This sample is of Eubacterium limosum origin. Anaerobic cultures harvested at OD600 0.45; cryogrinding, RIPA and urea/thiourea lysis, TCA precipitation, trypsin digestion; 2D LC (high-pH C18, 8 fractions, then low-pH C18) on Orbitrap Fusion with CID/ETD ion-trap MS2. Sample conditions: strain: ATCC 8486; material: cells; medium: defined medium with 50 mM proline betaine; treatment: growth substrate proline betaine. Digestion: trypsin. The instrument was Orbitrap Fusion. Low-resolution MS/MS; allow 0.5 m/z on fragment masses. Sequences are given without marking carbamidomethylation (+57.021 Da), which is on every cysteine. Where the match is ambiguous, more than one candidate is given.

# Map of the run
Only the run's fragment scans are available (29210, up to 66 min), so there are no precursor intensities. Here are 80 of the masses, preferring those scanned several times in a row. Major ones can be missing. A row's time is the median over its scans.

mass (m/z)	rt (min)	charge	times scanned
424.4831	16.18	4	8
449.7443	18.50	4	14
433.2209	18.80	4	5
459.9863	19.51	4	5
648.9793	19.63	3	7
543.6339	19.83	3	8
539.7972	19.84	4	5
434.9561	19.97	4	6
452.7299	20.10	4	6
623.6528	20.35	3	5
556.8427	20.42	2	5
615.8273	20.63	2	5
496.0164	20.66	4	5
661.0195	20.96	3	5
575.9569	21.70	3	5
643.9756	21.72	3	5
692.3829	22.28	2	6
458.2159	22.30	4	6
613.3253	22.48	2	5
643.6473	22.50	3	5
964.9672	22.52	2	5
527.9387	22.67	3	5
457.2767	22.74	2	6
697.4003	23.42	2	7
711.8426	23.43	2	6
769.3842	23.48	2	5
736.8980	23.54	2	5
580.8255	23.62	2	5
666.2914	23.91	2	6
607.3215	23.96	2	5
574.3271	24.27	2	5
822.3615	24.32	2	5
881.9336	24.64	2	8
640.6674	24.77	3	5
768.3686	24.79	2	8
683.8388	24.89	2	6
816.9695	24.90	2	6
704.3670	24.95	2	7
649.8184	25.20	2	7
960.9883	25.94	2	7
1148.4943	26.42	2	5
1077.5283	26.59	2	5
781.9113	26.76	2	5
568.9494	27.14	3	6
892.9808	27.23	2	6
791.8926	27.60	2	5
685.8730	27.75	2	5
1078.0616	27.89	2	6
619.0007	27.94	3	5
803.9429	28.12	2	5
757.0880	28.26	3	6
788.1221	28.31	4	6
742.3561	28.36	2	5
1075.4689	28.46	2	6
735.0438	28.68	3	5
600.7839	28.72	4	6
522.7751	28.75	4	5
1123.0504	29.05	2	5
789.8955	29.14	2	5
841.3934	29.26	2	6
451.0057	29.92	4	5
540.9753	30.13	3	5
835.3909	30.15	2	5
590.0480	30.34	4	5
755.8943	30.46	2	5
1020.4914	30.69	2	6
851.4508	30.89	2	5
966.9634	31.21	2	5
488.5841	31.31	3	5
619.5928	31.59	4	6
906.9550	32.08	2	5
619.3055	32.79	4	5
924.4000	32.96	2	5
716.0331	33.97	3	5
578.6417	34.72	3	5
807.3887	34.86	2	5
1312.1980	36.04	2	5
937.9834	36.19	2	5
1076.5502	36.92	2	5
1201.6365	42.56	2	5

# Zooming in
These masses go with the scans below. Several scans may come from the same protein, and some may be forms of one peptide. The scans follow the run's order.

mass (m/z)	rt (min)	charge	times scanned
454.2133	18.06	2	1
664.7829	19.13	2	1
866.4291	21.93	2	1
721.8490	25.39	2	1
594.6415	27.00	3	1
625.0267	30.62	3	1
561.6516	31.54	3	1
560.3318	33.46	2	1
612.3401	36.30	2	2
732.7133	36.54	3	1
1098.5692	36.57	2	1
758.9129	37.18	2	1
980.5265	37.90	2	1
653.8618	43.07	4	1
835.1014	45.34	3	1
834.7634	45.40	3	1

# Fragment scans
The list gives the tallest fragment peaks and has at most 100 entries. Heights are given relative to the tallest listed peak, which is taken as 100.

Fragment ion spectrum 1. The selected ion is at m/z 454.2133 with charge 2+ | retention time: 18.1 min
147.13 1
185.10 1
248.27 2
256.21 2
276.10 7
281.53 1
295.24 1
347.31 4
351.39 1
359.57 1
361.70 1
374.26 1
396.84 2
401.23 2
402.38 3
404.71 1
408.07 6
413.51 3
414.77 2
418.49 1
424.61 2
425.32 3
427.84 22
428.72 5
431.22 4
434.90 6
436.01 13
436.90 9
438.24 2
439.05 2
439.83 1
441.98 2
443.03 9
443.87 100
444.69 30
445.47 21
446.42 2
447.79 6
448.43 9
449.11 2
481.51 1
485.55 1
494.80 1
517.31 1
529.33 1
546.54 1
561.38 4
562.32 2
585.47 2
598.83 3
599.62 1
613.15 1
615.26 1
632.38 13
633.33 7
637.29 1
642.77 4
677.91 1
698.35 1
Assigned peaks:
  347.31 b(3)
  396.84 y(7)^2
  448.43 b(4)
  561.38 y(5)
  632.38 y(6) or b(6)
Best candidate: DCATALEK [confident]
Source protein: Uncharacterized protein (B2M23_14150, A0AAC9QVZ1)

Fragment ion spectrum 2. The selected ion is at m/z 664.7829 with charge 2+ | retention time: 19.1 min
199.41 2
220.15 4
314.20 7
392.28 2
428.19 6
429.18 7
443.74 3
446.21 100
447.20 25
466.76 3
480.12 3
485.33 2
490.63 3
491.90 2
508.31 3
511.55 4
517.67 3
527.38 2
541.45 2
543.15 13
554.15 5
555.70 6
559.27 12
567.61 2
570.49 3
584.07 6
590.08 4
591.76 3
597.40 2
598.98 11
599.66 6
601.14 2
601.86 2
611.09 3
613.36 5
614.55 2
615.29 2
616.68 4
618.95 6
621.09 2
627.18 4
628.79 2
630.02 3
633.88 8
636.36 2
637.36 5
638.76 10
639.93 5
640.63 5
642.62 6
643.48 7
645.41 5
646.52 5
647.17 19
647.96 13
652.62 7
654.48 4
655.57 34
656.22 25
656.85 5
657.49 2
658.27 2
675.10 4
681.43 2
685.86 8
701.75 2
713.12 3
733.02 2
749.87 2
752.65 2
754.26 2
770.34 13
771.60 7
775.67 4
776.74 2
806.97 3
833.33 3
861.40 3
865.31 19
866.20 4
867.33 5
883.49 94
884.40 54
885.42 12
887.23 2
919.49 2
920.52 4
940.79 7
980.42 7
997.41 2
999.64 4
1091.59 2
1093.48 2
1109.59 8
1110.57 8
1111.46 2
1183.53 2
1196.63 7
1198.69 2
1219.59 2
Assigned peaks:
  220.15 y(2)
  429.18 y(4)-NH3
  446.21 y(4)
  447.20 y(4) isotope
  554.15 b(5)
  559.27 y(5)
  598.98 b(11)^2
  637.36 b(6)-H2O
  770.34 b(7)
  865.31 b(8)-H2O
  866.20 b(8)-H2O isotope
  883.49 b(8)
  884.40 b(8) isotope
  980.42 b(9)
  1091.59 b(10)-H2O
  1109.59 b(10)
  1196.63 b(11)
Best candidate: ETHGETDLPESN [confident]
Source protein: CCA tRNA nucleotidyltransferase (B2M23_04815, A0AAC9W2C4)

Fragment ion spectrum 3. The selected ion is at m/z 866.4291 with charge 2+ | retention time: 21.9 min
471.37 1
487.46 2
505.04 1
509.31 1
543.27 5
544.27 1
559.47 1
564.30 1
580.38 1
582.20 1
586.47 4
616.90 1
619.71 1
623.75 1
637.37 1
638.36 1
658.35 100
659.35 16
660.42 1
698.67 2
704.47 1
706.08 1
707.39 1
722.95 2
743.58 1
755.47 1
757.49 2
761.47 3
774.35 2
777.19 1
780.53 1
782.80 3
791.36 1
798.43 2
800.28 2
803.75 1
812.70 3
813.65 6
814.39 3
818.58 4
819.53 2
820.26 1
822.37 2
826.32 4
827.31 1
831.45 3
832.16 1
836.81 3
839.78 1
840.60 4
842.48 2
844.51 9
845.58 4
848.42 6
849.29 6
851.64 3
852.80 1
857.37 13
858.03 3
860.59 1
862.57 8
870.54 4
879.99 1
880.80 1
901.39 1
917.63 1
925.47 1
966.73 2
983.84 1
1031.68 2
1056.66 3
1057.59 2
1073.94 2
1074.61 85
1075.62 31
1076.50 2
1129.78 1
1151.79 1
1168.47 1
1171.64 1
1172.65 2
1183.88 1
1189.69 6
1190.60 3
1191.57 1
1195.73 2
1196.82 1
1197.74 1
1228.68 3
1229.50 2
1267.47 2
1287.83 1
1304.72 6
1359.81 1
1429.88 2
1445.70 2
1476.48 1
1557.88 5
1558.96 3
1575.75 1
Assigned peaks:
  543.27 b(5)
  544.27 b(5) isotope
  658.35 b(6)
  659.35 b(6) isotope
  761.47 y(7)
  844.51 y(8)-H2O
  857.37 prec-H2O^2
  862.57 y(8)
  870.54 b(8)
  1056.66 y(10)-H2O
  1074.61 y(10)
  1075.62 y(10) isotope
  1189.69 y(11)
  1190.60 y(11) isotope
  1228.68 b(12)
  1229.50 b(12) isotope
  1304.72 y(12)
  1557.88 b(15)
  1558.96 b(15) isotope
Best candidate: SAIRDDPDTTGVSIER [confident]
Source protein: CCA tRNA nucleotidyltransferase (B2M23_04815, A0AAC9W2C4)

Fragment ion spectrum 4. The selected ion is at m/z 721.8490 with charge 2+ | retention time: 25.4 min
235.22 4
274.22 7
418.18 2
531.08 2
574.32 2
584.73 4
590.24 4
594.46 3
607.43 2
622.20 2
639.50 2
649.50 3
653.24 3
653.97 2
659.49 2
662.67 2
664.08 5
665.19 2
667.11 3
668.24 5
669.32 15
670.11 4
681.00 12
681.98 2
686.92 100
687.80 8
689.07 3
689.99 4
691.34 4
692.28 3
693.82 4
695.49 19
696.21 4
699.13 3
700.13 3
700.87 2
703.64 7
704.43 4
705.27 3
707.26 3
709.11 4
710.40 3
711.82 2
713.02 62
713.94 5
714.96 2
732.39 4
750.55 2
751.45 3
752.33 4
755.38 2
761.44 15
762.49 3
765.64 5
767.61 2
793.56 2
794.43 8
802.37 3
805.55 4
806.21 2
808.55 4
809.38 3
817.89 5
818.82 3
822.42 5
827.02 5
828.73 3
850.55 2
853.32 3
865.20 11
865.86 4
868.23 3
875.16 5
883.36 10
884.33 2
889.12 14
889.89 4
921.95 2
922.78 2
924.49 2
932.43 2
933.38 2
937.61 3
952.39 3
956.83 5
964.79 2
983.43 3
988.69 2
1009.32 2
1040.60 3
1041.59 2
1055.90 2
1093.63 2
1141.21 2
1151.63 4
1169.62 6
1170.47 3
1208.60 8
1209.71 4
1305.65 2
Assigned peaks:
  235.22 b(2)
  274.22 y(2)
  691.34 b(6)
  713.02 prec-H2O^2
  752.33 y(6)
  865.20 y(7)
  1093.63 y(9)
  1169.62 b(10)
  1170.47 b(10) isotope
  1208.60 y(10)
  1209.71 y(10) isotope
  1305.65 y(11)
Best candidate: HPDEVLFTDDVR [confident]
Source protein: CCA tRNA nucleotidyltransferase (B2M23_04815, A0AAC9W2C4)

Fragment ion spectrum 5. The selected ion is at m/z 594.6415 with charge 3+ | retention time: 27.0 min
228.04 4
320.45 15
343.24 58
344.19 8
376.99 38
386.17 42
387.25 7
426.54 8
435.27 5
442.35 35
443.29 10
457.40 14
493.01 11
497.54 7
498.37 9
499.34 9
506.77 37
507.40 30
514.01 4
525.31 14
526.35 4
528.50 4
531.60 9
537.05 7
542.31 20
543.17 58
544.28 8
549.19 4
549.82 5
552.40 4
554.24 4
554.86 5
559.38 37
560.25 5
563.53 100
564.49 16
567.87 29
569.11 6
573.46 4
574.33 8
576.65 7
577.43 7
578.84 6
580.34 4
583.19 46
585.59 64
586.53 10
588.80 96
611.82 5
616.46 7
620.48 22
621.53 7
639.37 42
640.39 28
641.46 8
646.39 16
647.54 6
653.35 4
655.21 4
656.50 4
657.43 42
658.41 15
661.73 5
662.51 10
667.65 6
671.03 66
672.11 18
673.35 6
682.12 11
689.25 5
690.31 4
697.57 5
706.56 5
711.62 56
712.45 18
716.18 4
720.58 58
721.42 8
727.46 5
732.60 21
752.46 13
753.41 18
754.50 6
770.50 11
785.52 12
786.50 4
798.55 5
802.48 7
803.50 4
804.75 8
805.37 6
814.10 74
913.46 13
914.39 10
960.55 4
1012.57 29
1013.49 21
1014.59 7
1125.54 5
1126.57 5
Assigned peaks:
  343.24 y(3)
  435.27 y(8)^2
  442.35 y(4)
  443.29 y(4) isotope
  457.40 b(8)^2
  506.77 b(9)^2
  525.31 y(5)-H2O
  528.50 y(9)^2
  563.53 b(10)^2
  588.80 prec-H2O^3
  620.48 b(11)^2
  657.43 y(6)
  658.41 y(6) isotope
  671.03 b(12)^2
  711.62 b(13)-H2O^2
  720.58 b(13)^2
  727.46 b(7)
  752.46 y(7)-H2O
  753.41 y(7)-NH3
  754.50 y(7)-NH3 isotope
  770.50 y(7)
  913.46 b(8)
  1012.57 b(9)
  1013.49 b(9) isotope
  1125.54 b(10)
Best candidate: ATHVCSAWVLNTVPAR [confident]
Source protein: YigZ family protein (PTZ04_12060, A0ABT5UPV9)

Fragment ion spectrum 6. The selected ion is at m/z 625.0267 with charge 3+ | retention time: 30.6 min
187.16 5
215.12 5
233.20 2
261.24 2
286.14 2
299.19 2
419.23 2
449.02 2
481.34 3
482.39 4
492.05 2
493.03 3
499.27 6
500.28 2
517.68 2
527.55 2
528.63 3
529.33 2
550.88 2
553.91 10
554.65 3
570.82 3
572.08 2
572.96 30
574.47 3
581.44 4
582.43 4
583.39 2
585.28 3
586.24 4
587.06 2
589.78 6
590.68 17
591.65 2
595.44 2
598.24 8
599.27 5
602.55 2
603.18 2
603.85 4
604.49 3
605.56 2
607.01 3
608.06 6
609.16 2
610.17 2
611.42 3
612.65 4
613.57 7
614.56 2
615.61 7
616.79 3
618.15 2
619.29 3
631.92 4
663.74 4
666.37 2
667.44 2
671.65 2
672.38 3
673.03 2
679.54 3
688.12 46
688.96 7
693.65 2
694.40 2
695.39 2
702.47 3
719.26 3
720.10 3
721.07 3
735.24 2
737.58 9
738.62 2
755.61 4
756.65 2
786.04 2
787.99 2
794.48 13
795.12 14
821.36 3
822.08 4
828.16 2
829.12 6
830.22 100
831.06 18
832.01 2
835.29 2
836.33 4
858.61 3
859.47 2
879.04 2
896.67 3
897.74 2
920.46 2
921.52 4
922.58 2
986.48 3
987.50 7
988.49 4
Assigned peaks:
  187.16 a(2)
  215.12 b(2)
  499.27 b(5)
  553.91 y(15)^3
  613.57 y(5)
  614.56 y(5) isotope
  688.12 y(12)^2
  737.58 y(13)^2
  794.48 y(14)^2
  830.22 y(15)^2
  896.67 y(8)
  897.74 y(8) isotope
Best candidate: TLANVINNHPGELVLLR [confident]
Source protein: Glutamate racemase (murI, A0ABT5UPL3)

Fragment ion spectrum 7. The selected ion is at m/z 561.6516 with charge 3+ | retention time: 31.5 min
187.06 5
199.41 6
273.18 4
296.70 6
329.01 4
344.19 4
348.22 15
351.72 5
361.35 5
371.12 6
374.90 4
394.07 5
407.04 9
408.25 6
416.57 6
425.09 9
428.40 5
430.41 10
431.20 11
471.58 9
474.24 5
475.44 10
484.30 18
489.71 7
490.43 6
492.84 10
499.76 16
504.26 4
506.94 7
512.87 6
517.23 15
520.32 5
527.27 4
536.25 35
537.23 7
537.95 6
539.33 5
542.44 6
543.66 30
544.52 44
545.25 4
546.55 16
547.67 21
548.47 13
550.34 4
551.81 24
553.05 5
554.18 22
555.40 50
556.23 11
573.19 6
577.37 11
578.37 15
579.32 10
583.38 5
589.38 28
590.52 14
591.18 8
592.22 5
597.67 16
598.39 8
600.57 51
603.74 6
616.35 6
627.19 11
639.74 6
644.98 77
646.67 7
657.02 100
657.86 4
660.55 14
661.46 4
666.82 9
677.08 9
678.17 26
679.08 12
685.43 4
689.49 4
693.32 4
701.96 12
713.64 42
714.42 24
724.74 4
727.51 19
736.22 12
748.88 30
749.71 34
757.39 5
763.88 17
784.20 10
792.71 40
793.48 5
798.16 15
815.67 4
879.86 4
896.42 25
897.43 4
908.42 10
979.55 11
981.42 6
Assigned peaks:
  187.06 b(2)
  371.12 b(4)
  484.30 y(4) or b(5)
  499.76 y(13)^3
  543.66 y(9)^2
  600.57 y(10)^2 or b(11)^2
  657.02 y(11)^2
  713.64 y(12)^2
  748.88 y(13)^2
  792.71 y(14)^2
Best candidate: VSALLLGCTHFPIVR [confident]
Source protein: Glutamate racemase (murI, A0ABT5UPL3)

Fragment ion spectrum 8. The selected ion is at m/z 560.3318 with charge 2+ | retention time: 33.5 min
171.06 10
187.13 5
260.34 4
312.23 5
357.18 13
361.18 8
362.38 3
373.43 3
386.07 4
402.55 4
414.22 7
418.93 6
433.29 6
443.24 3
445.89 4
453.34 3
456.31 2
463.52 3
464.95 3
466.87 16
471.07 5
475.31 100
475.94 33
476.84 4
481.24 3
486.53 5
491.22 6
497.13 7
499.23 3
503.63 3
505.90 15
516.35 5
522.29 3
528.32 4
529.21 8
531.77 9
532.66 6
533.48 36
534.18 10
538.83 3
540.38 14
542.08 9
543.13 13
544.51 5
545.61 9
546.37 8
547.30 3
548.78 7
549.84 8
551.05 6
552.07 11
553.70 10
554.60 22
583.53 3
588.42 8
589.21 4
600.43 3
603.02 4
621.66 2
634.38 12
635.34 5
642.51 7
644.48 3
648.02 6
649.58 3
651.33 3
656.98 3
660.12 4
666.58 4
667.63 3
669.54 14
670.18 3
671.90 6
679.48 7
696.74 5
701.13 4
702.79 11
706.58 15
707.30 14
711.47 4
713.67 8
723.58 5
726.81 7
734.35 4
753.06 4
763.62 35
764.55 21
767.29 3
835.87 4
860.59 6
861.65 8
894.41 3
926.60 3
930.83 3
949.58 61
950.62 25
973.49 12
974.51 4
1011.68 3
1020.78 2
Assigned peaks:
  171.06 b(2)
  260.34 y(2)
  357.18 b(3)
  373.43 y(3)
  414.22 b(4)
  453.34 b(5)-H2O
  475.31 y(8)^2
  486.53 y(4)
  634.38 b(6)
  635.34 b(6) isotope
  649.58 y(5)
  706.58 y(6)
  763.62 y(7)
  764.55 y(7) isotope
  860.59 b(8)
  949.58 y(8)
  950.62 y(8) isotope
  973.49 b(9)
  974.51 b(9) isotope
Best candidate: VAWGGYLLIK [confident]
Source protein: CCA tRNA nucleotidyltransferase (B2M23_04815, A0AAC9W2C4)

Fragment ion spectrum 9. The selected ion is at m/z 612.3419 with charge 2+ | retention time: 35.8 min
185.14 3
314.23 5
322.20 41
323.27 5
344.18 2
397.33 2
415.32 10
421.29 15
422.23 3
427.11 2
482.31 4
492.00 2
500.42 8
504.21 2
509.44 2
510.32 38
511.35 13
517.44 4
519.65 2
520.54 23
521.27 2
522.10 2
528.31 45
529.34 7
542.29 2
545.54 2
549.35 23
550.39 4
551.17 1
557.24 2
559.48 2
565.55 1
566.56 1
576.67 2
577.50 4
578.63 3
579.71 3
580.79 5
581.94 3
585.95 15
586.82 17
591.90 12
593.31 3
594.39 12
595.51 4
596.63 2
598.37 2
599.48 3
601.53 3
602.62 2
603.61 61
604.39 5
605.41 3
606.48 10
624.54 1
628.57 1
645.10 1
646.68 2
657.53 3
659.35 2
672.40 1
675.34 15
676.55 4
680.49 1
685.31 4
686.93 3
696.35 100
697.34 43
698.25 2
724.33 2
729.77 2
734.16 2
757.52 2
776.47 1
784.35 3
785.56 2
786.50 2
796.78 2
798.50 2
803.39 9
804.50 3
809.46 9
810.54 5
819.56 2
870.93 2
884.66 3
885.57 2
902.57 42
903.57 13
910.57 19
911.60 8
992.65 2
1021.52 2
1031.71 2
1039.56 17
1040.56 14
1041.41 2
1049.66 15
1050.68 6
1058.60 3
Assigned peaks:
  185.14 b(2)
  314.23 b(3)
  322.20 y(2)
  415.32 b(4)
  421.29 y(3)
  422.23 y(3) isotope
  510.32 b(5)-H2O
  511.35 b(5)-H2O isotope
  520.54 y(8)^2
  528.31 b(5)
  529.34 b(5) isotope
  549.35 y(4)
  550.39 y(4) isotope
  603.61 prec-H2O^2
  675.34 b(6)
  696.35 y(5)
  697.34 y(5) isotope
  803.39 b(7)
  804.50 b(7) isotope
  809.46 y(6)
  810.54 y(6) isotope
  902.57 b(8)
  903.57 b(8) isotope
  910.57 y(7)
  911.60 y(7) isotope
  1039.56 y(8)
  1049.66 b(9)
  1050.68 b(9) isotope
Best candidate: AIETLFQVFR [confident]
Source protein: CCA tRNA nucleotidyltransferase (B2M23_04815, A0AAC9W2C4)

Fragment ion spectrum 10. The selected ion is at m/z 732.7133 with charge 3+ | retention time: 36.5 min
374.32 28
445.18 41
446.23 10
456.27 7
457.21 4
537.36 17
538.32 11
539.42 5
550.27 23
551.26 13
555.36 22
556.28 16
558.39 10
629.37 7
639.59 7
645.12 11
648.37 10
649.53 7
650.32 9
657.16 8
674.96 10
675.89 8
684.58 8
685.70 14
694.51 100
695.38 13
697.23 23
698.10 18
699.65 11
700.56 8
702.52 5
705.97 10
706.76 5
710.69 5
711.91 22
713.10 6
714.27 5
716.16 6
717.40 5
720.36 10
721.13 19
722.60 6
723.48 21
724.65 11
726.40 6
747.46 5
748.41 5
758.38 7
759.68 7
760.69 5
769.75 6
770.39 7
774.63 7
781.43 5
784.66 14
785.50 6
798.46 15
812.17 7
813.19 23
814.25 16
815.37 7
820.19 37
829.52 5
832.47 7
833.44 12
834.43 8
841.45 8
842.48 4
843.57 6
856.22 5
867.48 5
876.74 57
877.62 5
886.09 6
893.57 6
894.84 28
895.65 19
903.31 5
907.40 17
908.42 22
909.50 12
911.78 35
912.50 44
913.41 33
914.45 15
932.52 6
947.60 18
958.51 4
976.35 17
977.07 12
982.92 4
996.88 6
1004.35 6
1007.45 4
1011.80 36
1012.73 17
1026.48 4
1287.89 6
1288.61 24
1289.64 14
Assigned peaks:
  374.32 y(3)
  445.18 y(4)
  446.23 y(4) isotope
  558.39 y(5)
  629.37 y(6)
  720.36 b(14)^2
  758.38 y(7)
  781.43 b(8)-NH3
  784.66 b(15)^2
  798.46 b(8)
  820.19 b(16)^2
  829.52 y(8)
  876.74 b(17)^2
  893.57 b(9)-H2O
  911.78 b(9) or b(18)^2
  947.60 b(19)^2
  958.51 y(9)
  1011.80 b(20)^2
Best candidate: QADAELAVIAQQEAEALAAQR [probable]
Source protein: Uncharacterized protein (B2M23_14150, A0AAC9QVZ1)

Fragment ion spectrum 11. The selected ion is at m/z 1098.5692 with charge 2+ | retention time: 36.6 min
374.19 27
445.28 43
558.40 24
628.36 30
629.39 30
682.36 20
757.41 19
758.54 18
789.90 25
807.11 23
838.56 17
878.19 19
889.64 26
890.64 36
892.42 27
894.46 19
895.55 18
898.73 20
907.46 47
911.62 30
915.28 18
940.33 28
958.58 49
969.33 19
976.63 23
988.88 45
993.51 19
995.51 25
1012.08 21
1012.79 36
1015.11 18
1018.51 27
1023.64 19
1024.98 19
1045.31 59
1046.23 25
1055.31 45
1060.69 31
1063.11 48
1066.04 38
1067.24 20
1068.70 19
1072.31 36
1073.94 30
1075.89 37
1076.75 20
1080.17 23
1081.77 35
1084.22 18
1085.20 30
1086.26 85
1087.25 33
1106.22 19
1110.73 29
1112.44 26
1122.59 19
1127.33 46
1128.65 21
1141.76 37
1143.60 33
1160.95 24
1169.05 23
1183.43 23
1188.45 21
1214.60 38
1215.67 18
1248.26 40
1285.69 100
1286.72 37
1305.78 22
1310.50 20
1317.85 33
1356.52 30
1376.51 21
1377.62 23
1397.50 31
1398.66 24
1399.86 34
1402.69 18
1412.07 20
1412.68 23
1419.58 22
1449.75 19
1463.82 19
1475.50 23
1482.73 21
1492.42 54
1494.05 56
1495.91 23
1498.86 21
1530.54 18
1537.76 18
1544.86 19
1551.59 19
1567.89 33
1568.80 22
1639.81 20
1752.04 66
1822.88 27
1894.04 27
Same neutral mass as scan 10, in a different charge state and at about the same time. The peaks in common include that scan's y(3), y(4), y(5), y(6) and y(9).
Assigned peaks:
  374.19 y(3)
  445.28 y(4)
  558.40 y(5)
  628.36 b(6)
  629.39 y(6)
  682.36 b(7)-NH3
  894.46 b(9)-NH3
  911.62 b(9)
  958.58 y(9)
  1110.73 b(11)
  1214.60 y(11)
  1215.67 y(11) isotope
  1285.69 y(12)
  1286.72 y(12) isotope
  1567.89 b(15)
  1752.04 b(17)
  1822.88 b(18)
  1894.04 b(19)
Best candidate: QADAELAVIAQQEAEALAAQR [confident]
Source protein: Uncharacterized protein (B2M23_14150, A0AAC9QVZ1)

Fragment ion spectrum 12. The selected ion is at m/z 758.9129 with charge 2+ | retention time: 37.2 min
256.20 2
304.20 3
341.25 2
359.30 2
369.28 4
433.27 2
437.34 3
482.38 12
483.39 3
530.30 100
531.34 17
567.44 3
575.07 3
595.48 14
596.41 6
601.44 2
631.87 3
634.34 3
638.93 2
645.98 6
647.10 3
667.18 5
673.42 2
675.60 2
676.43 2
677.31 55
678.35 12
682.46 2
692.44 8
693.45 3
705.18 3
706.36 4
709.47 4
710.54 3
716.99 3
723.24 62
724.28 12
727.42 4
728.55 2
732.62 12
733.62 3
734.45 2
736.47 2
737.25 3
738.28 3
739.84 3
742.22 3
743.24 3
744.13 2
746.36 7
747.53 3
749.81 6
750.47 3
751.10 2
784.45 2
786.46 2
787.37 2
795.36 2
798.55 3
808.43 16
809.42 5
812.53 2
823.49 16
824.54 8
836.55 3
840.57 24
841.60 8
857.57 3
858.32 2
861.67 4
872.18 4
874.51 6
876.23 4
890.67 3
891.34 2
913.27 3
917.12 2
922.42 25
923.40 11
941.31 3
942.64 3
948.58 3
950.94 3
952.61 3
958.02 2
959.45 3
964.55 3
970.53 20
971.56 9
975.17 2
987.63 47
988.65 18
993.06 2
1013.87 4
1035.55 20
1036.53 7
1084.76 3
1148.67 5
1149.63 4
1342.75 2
Assigned peaks:
  256.20 b(3)
  304.20 y(2)
  341.25 a(4)
  369.28 b(4)
  433.27 y(3)
  482.38 b(5)
  483.39 b(5) isotope
  530.30 y(4)
  531.34 y(4) isotope
  567.44 a(6)
  595.48 b(6)
  596.41 b(6) isotope
  677.31 y(5)
  678.35 y(5) isotope
  692.44 b(7)-NH3
  693.45 b(7)-NH3 isotope
  709.47 b(7)
  808.43 y(6)
  809.42 y(6) isotope
  812.53 a(8)
  823.49 b(8)-NH3
  824.54 b(8)-NH3 isotope
  840.57 b(8)
  841.60 b(8) isotope
  922.42 y(7)
  923.40 y(7) isotope
  970.53 b(9)-NH3
  971.56 b(9)-NH3 isotope
  987.63 b(9)
  988.65 b(9) isotope
  1035.55 y(8)
  1036.53 y(8) isotope
  1084.76 b(10)
  1148.67 y(9)
  1149.63 y(9) isotope
  1342.75 b(12)
Best candidate: LAALLLNMFPEER [confident]
Source protein: CCA tRNA nucleotidyltransferase (B2M23_04815, A0AAC9W2C4)

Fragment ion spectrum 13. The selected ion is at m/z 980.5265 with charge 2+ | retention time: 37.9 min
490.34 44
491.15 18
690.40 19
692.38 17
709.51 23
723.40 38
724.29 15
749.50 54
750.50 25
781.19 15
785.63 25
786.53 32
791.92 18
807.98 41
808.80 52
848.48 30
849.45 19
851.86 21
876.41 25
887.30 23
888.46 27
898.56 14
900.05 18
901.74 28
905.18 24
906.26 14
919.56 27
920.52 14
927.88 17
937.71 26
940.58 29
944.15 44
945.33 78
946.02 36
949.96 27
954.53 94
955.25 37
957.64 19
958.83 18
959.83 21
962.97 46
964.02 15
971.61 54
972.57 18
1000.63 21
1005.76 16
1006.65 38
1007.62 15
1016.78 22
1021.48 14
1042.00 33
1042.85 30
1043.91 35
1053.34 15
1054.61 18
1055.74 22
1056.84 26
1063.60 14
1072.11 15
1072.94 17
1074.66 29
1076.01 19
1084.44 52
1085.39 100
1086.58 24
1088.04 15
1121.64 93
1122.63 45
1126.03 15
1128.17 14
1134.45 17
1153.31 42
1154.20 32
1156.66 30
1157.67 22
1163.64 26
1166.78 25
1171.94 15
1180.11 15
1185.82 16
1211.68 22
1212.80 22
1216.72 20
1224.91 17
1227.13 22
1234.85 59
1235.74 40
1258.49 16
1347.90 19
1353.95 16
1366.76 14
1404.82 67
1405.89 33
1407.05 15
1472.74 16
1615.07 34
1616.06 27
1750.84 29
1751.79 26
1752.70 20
Assigned peaks:
  692.38 y(6)
  709.51 b(8)-NH3
  749.50 y(7)
  750.50 y(7) isotope
  807.98 y(16)^2
  919.56 y(9)
  920.52 y(9) isotope
  954.53 b(10)
  971.61 prec-H2O^2
  1006.65 y(10)
  1007.62 y(10) isotope
  1121.64 y(11)
  1122.63 y(11) isotope
  1211.68 b(13)
  1216.72 y(12)-H2O
  1234.85 y(12)
  1235.74 y(12) isotope
  1347.90 y(13)
  1404.82 y(14)
  1405.89 y(14) isotope
  1472.74 b(16)
  1615.07 y(16)
  1616.06 y(16) isotope
Best candidate: GNSSPIGLIDSGIGGFTVLR [confident]
Source protein: Glutamate racemase (murI, A0ABT5UPL3)

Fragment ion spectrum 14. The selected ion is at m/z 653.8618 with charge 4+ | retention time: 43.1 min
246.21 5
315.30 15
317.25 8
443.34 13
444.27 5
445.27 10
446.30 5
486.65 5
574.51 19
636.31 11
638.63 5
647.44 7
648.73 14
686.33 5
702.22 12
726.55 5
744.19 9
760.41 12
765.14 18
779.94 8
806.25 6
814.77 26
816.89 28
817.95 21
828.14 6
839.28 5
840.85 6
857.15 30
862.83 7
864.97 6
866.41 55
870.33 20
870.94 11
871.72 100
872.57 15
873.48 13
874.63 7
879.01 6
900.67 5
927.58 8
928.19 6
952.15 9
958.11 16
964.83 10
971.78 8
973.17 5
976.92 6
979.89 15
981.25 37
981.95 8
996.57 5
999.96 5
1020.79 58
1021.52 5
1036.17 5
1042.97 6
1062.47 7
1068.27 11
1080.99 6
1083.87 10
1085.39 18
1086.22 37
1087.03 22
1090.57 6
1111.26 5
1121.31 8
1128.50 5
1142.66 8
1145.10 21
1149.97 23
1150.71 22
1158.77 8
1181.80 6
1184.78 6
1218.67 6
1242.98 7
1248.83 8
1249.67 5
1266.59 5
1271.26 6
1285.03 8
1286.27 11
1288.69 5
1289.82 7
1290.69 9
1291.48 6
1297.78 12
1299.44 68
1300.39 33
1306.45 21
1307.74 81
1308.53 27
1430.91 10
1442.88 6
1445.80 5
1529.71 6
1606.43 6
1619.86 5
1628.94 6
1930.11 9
Assigned peaks: none made
Best candidate: unknown

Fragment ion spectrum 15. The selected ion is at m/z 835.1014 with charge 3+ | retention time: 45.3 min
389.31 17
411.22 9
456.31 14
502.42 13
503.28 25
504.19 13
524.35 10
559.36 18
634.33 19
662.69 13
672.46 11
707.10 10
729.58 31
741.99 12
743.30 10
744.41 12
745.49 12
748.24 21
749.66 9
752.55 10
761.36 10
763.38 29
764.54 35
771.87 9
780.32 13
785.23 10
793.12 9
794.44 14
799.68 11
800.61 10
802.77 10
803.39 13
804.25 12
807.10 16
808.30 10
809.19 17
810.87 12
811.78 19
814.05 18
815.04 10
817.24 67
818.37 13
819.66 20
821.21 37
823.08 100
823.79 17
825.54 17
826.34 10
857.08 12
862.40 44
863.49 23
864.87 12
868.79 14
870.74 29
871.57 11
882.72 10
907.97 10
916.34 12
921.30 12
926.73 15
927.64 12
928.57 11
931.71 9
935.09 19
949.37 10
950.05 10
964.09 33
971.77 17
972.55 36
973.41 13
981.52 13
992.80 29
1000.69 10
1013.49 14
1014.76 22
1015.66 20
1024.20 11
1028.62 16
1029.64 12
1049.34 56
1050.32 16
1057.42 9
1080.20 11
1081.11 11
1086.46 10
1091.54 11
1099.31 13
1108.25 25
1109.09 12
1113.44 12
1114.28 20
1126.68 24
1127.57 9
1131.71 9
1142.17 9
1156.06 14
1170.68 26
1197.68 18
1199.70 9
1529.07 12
Assigned peaks:
  389.31 y(3)
  411.22 b(4)-H2O
  503.28 y(4)
  634.33 y(5)
  707.10 b(14)^2
  744.41 a(7)
  763.38 y(6)
  764.54 b(15)^2
  821.21 b(16)^2
  862.40 y(7)
  863.49 y(7) isotope
  870.74 b(17)^2
  935.09 b(18)^2
  1000.69 b(19)^2
  1013.49 b(9)
  1057.42 b(20)^2
  1108.25 b(21)^2
  1126.68 b(10)
  1127.57 b(10) isotope
  1197.68 b(11)
Best candidate: ELADLTEQLLASGADIVEMNTLR selected as M+1 [probable]
Source protein: Glycerate kinase (B2M23_18210, A0AAC9QYI9)

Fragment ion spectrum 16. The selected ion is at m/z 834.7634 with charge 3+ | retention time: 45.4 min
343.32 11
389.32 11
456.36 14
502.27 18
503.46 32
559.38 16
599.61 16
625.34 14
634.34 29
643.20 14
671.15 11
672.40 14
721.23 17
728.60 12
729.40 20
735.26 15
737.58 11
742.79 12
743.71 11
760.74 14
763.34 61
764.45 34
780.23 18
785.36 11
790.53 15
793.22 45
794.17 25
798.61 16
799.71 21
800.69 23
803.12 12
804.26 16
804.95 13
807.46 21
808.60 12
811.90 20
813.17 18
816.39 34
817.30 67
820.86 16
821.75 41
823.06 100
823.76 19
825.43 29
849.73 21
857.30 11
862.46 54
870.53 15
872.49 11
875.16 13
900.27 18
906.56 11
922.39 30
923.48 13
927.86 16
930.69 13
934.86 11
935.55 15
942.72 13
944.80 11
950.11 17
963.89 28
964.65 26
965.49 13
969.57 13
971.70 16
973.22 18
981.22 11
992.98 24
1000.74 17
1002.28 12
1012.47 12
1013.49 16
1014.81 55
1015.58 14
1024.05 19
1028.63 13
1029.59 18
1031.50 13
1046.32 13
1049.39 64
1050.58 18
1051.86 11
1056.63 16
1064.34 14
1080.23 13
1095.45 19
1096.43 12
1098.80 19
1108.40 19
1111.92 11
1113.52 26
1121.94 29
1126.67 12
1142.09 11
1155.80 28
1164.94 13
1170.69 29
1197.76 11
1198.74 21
Assigned peaks:
  389.32 y(3)
  503.46 y(4)
  599.61 b(11)^2
  625.34 b(6)-H2O
  634.34 y(5)
  643.20 b(6) or b(12)^2
  763.34 y(6)
  862.46 y(7)
  870.53 b(17)^2
  930.69 y(17)^2
  981.22 y(18)^2
  1000.74 b(19)^2
  1013.49 b(9)
  1126.67 b(10)
  1197.76 b(11)
Best candidate: ELADLTEQLLASGADIVEMNTLR [confident]
Source protein: Glycerate kinase (B2M23_18210, A0AAC9QYI9)

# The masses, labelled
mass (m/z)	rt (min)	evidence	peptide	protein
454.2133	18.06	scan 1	DCATALEK	Uncharacterized protein (A0AAC9QVZ1)
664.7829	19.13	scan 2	ETHGETDLPESN	CCA tRNA nucleotidyltransferase (A0AAC9W2C4)
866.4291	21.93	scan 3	SAIRDDPDTTGVSIER	CCA tRNA nucleotidyltransferase (A0AAC9W2C4)
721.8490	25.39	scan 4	HPDEVLFTDDVR	CCA tRNA nucleotidyltransferase (A0AAC9W2C4)
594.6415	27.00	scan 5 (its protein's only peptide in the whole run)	ATHVCSAWVLNTVPAR	YigZ family protein (A0ABT5UPV9) (rests on one peptide)
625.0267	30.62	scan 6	TLANVINNHPGELVLLR	murI
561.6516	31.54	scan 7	VSALLLGCTHFPIVR	murI
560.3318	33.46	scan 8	VAWGGYLLIK	CCA tRNA nucleotidyltransferase (A0AAC9W2C4)
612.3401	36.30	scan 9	AIETLFQVFR	CCA tRNA nucleotidyltransferase (A0AAC9W2C4)
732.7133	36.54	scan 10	QADAELAVIAQQEAEALAAQR	Uncharacterized protein (A0AAC9QVZ1)
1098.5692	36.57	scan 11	QADAELAVIAQQEAEALAAQR	Uncharacterized protein (A0AAC9QVZ1)
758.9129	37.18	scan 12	LAALLLNMFPEER	CCA tRNA nucleotidyltransferase (A0AAC9W2C4)
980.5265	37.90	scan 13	GNSSPIGLIDSGIGGFTVLR	murI
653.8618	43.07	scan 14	no label	-
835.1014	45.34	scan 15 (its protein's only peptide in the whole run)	ELADLTEQLLASGADIVEMNTLR selected as M+1	Glycerate kinase (A0AAC9QYI9) (rests on one peptide)
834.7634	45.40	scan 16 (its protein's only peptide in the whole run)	ELADLTEQLLASGADIVEMNTLR	Glycerate kinase (A0AAC9QYI9) (rests on one peptide)

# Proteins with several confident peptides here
- Scans 1, 10 and 11: 2 peptides of Uncharacterized protein (B2M23_14150, A0AAC9QVZ1). These scans cover residues 155-162 and 229-249 of its 417 residues.
- Scans 2, 3, 4, 8, 9 and 12: 6 peptides of CCA tRNA nucleotidyltransferase (B2M23_04815, A0AAC9W2C4). These scans cover residues 4-13, 91-102, 175-190, 204-213, 254-266 and 404-415 of its 415 residues.
- Scans 6, 7 and 13: 3 peptides of Glutamate racemase (murI, A0ABT5UPL3). These scans cover residues 2-21, 144-160 and 176-190 of its 269 residues.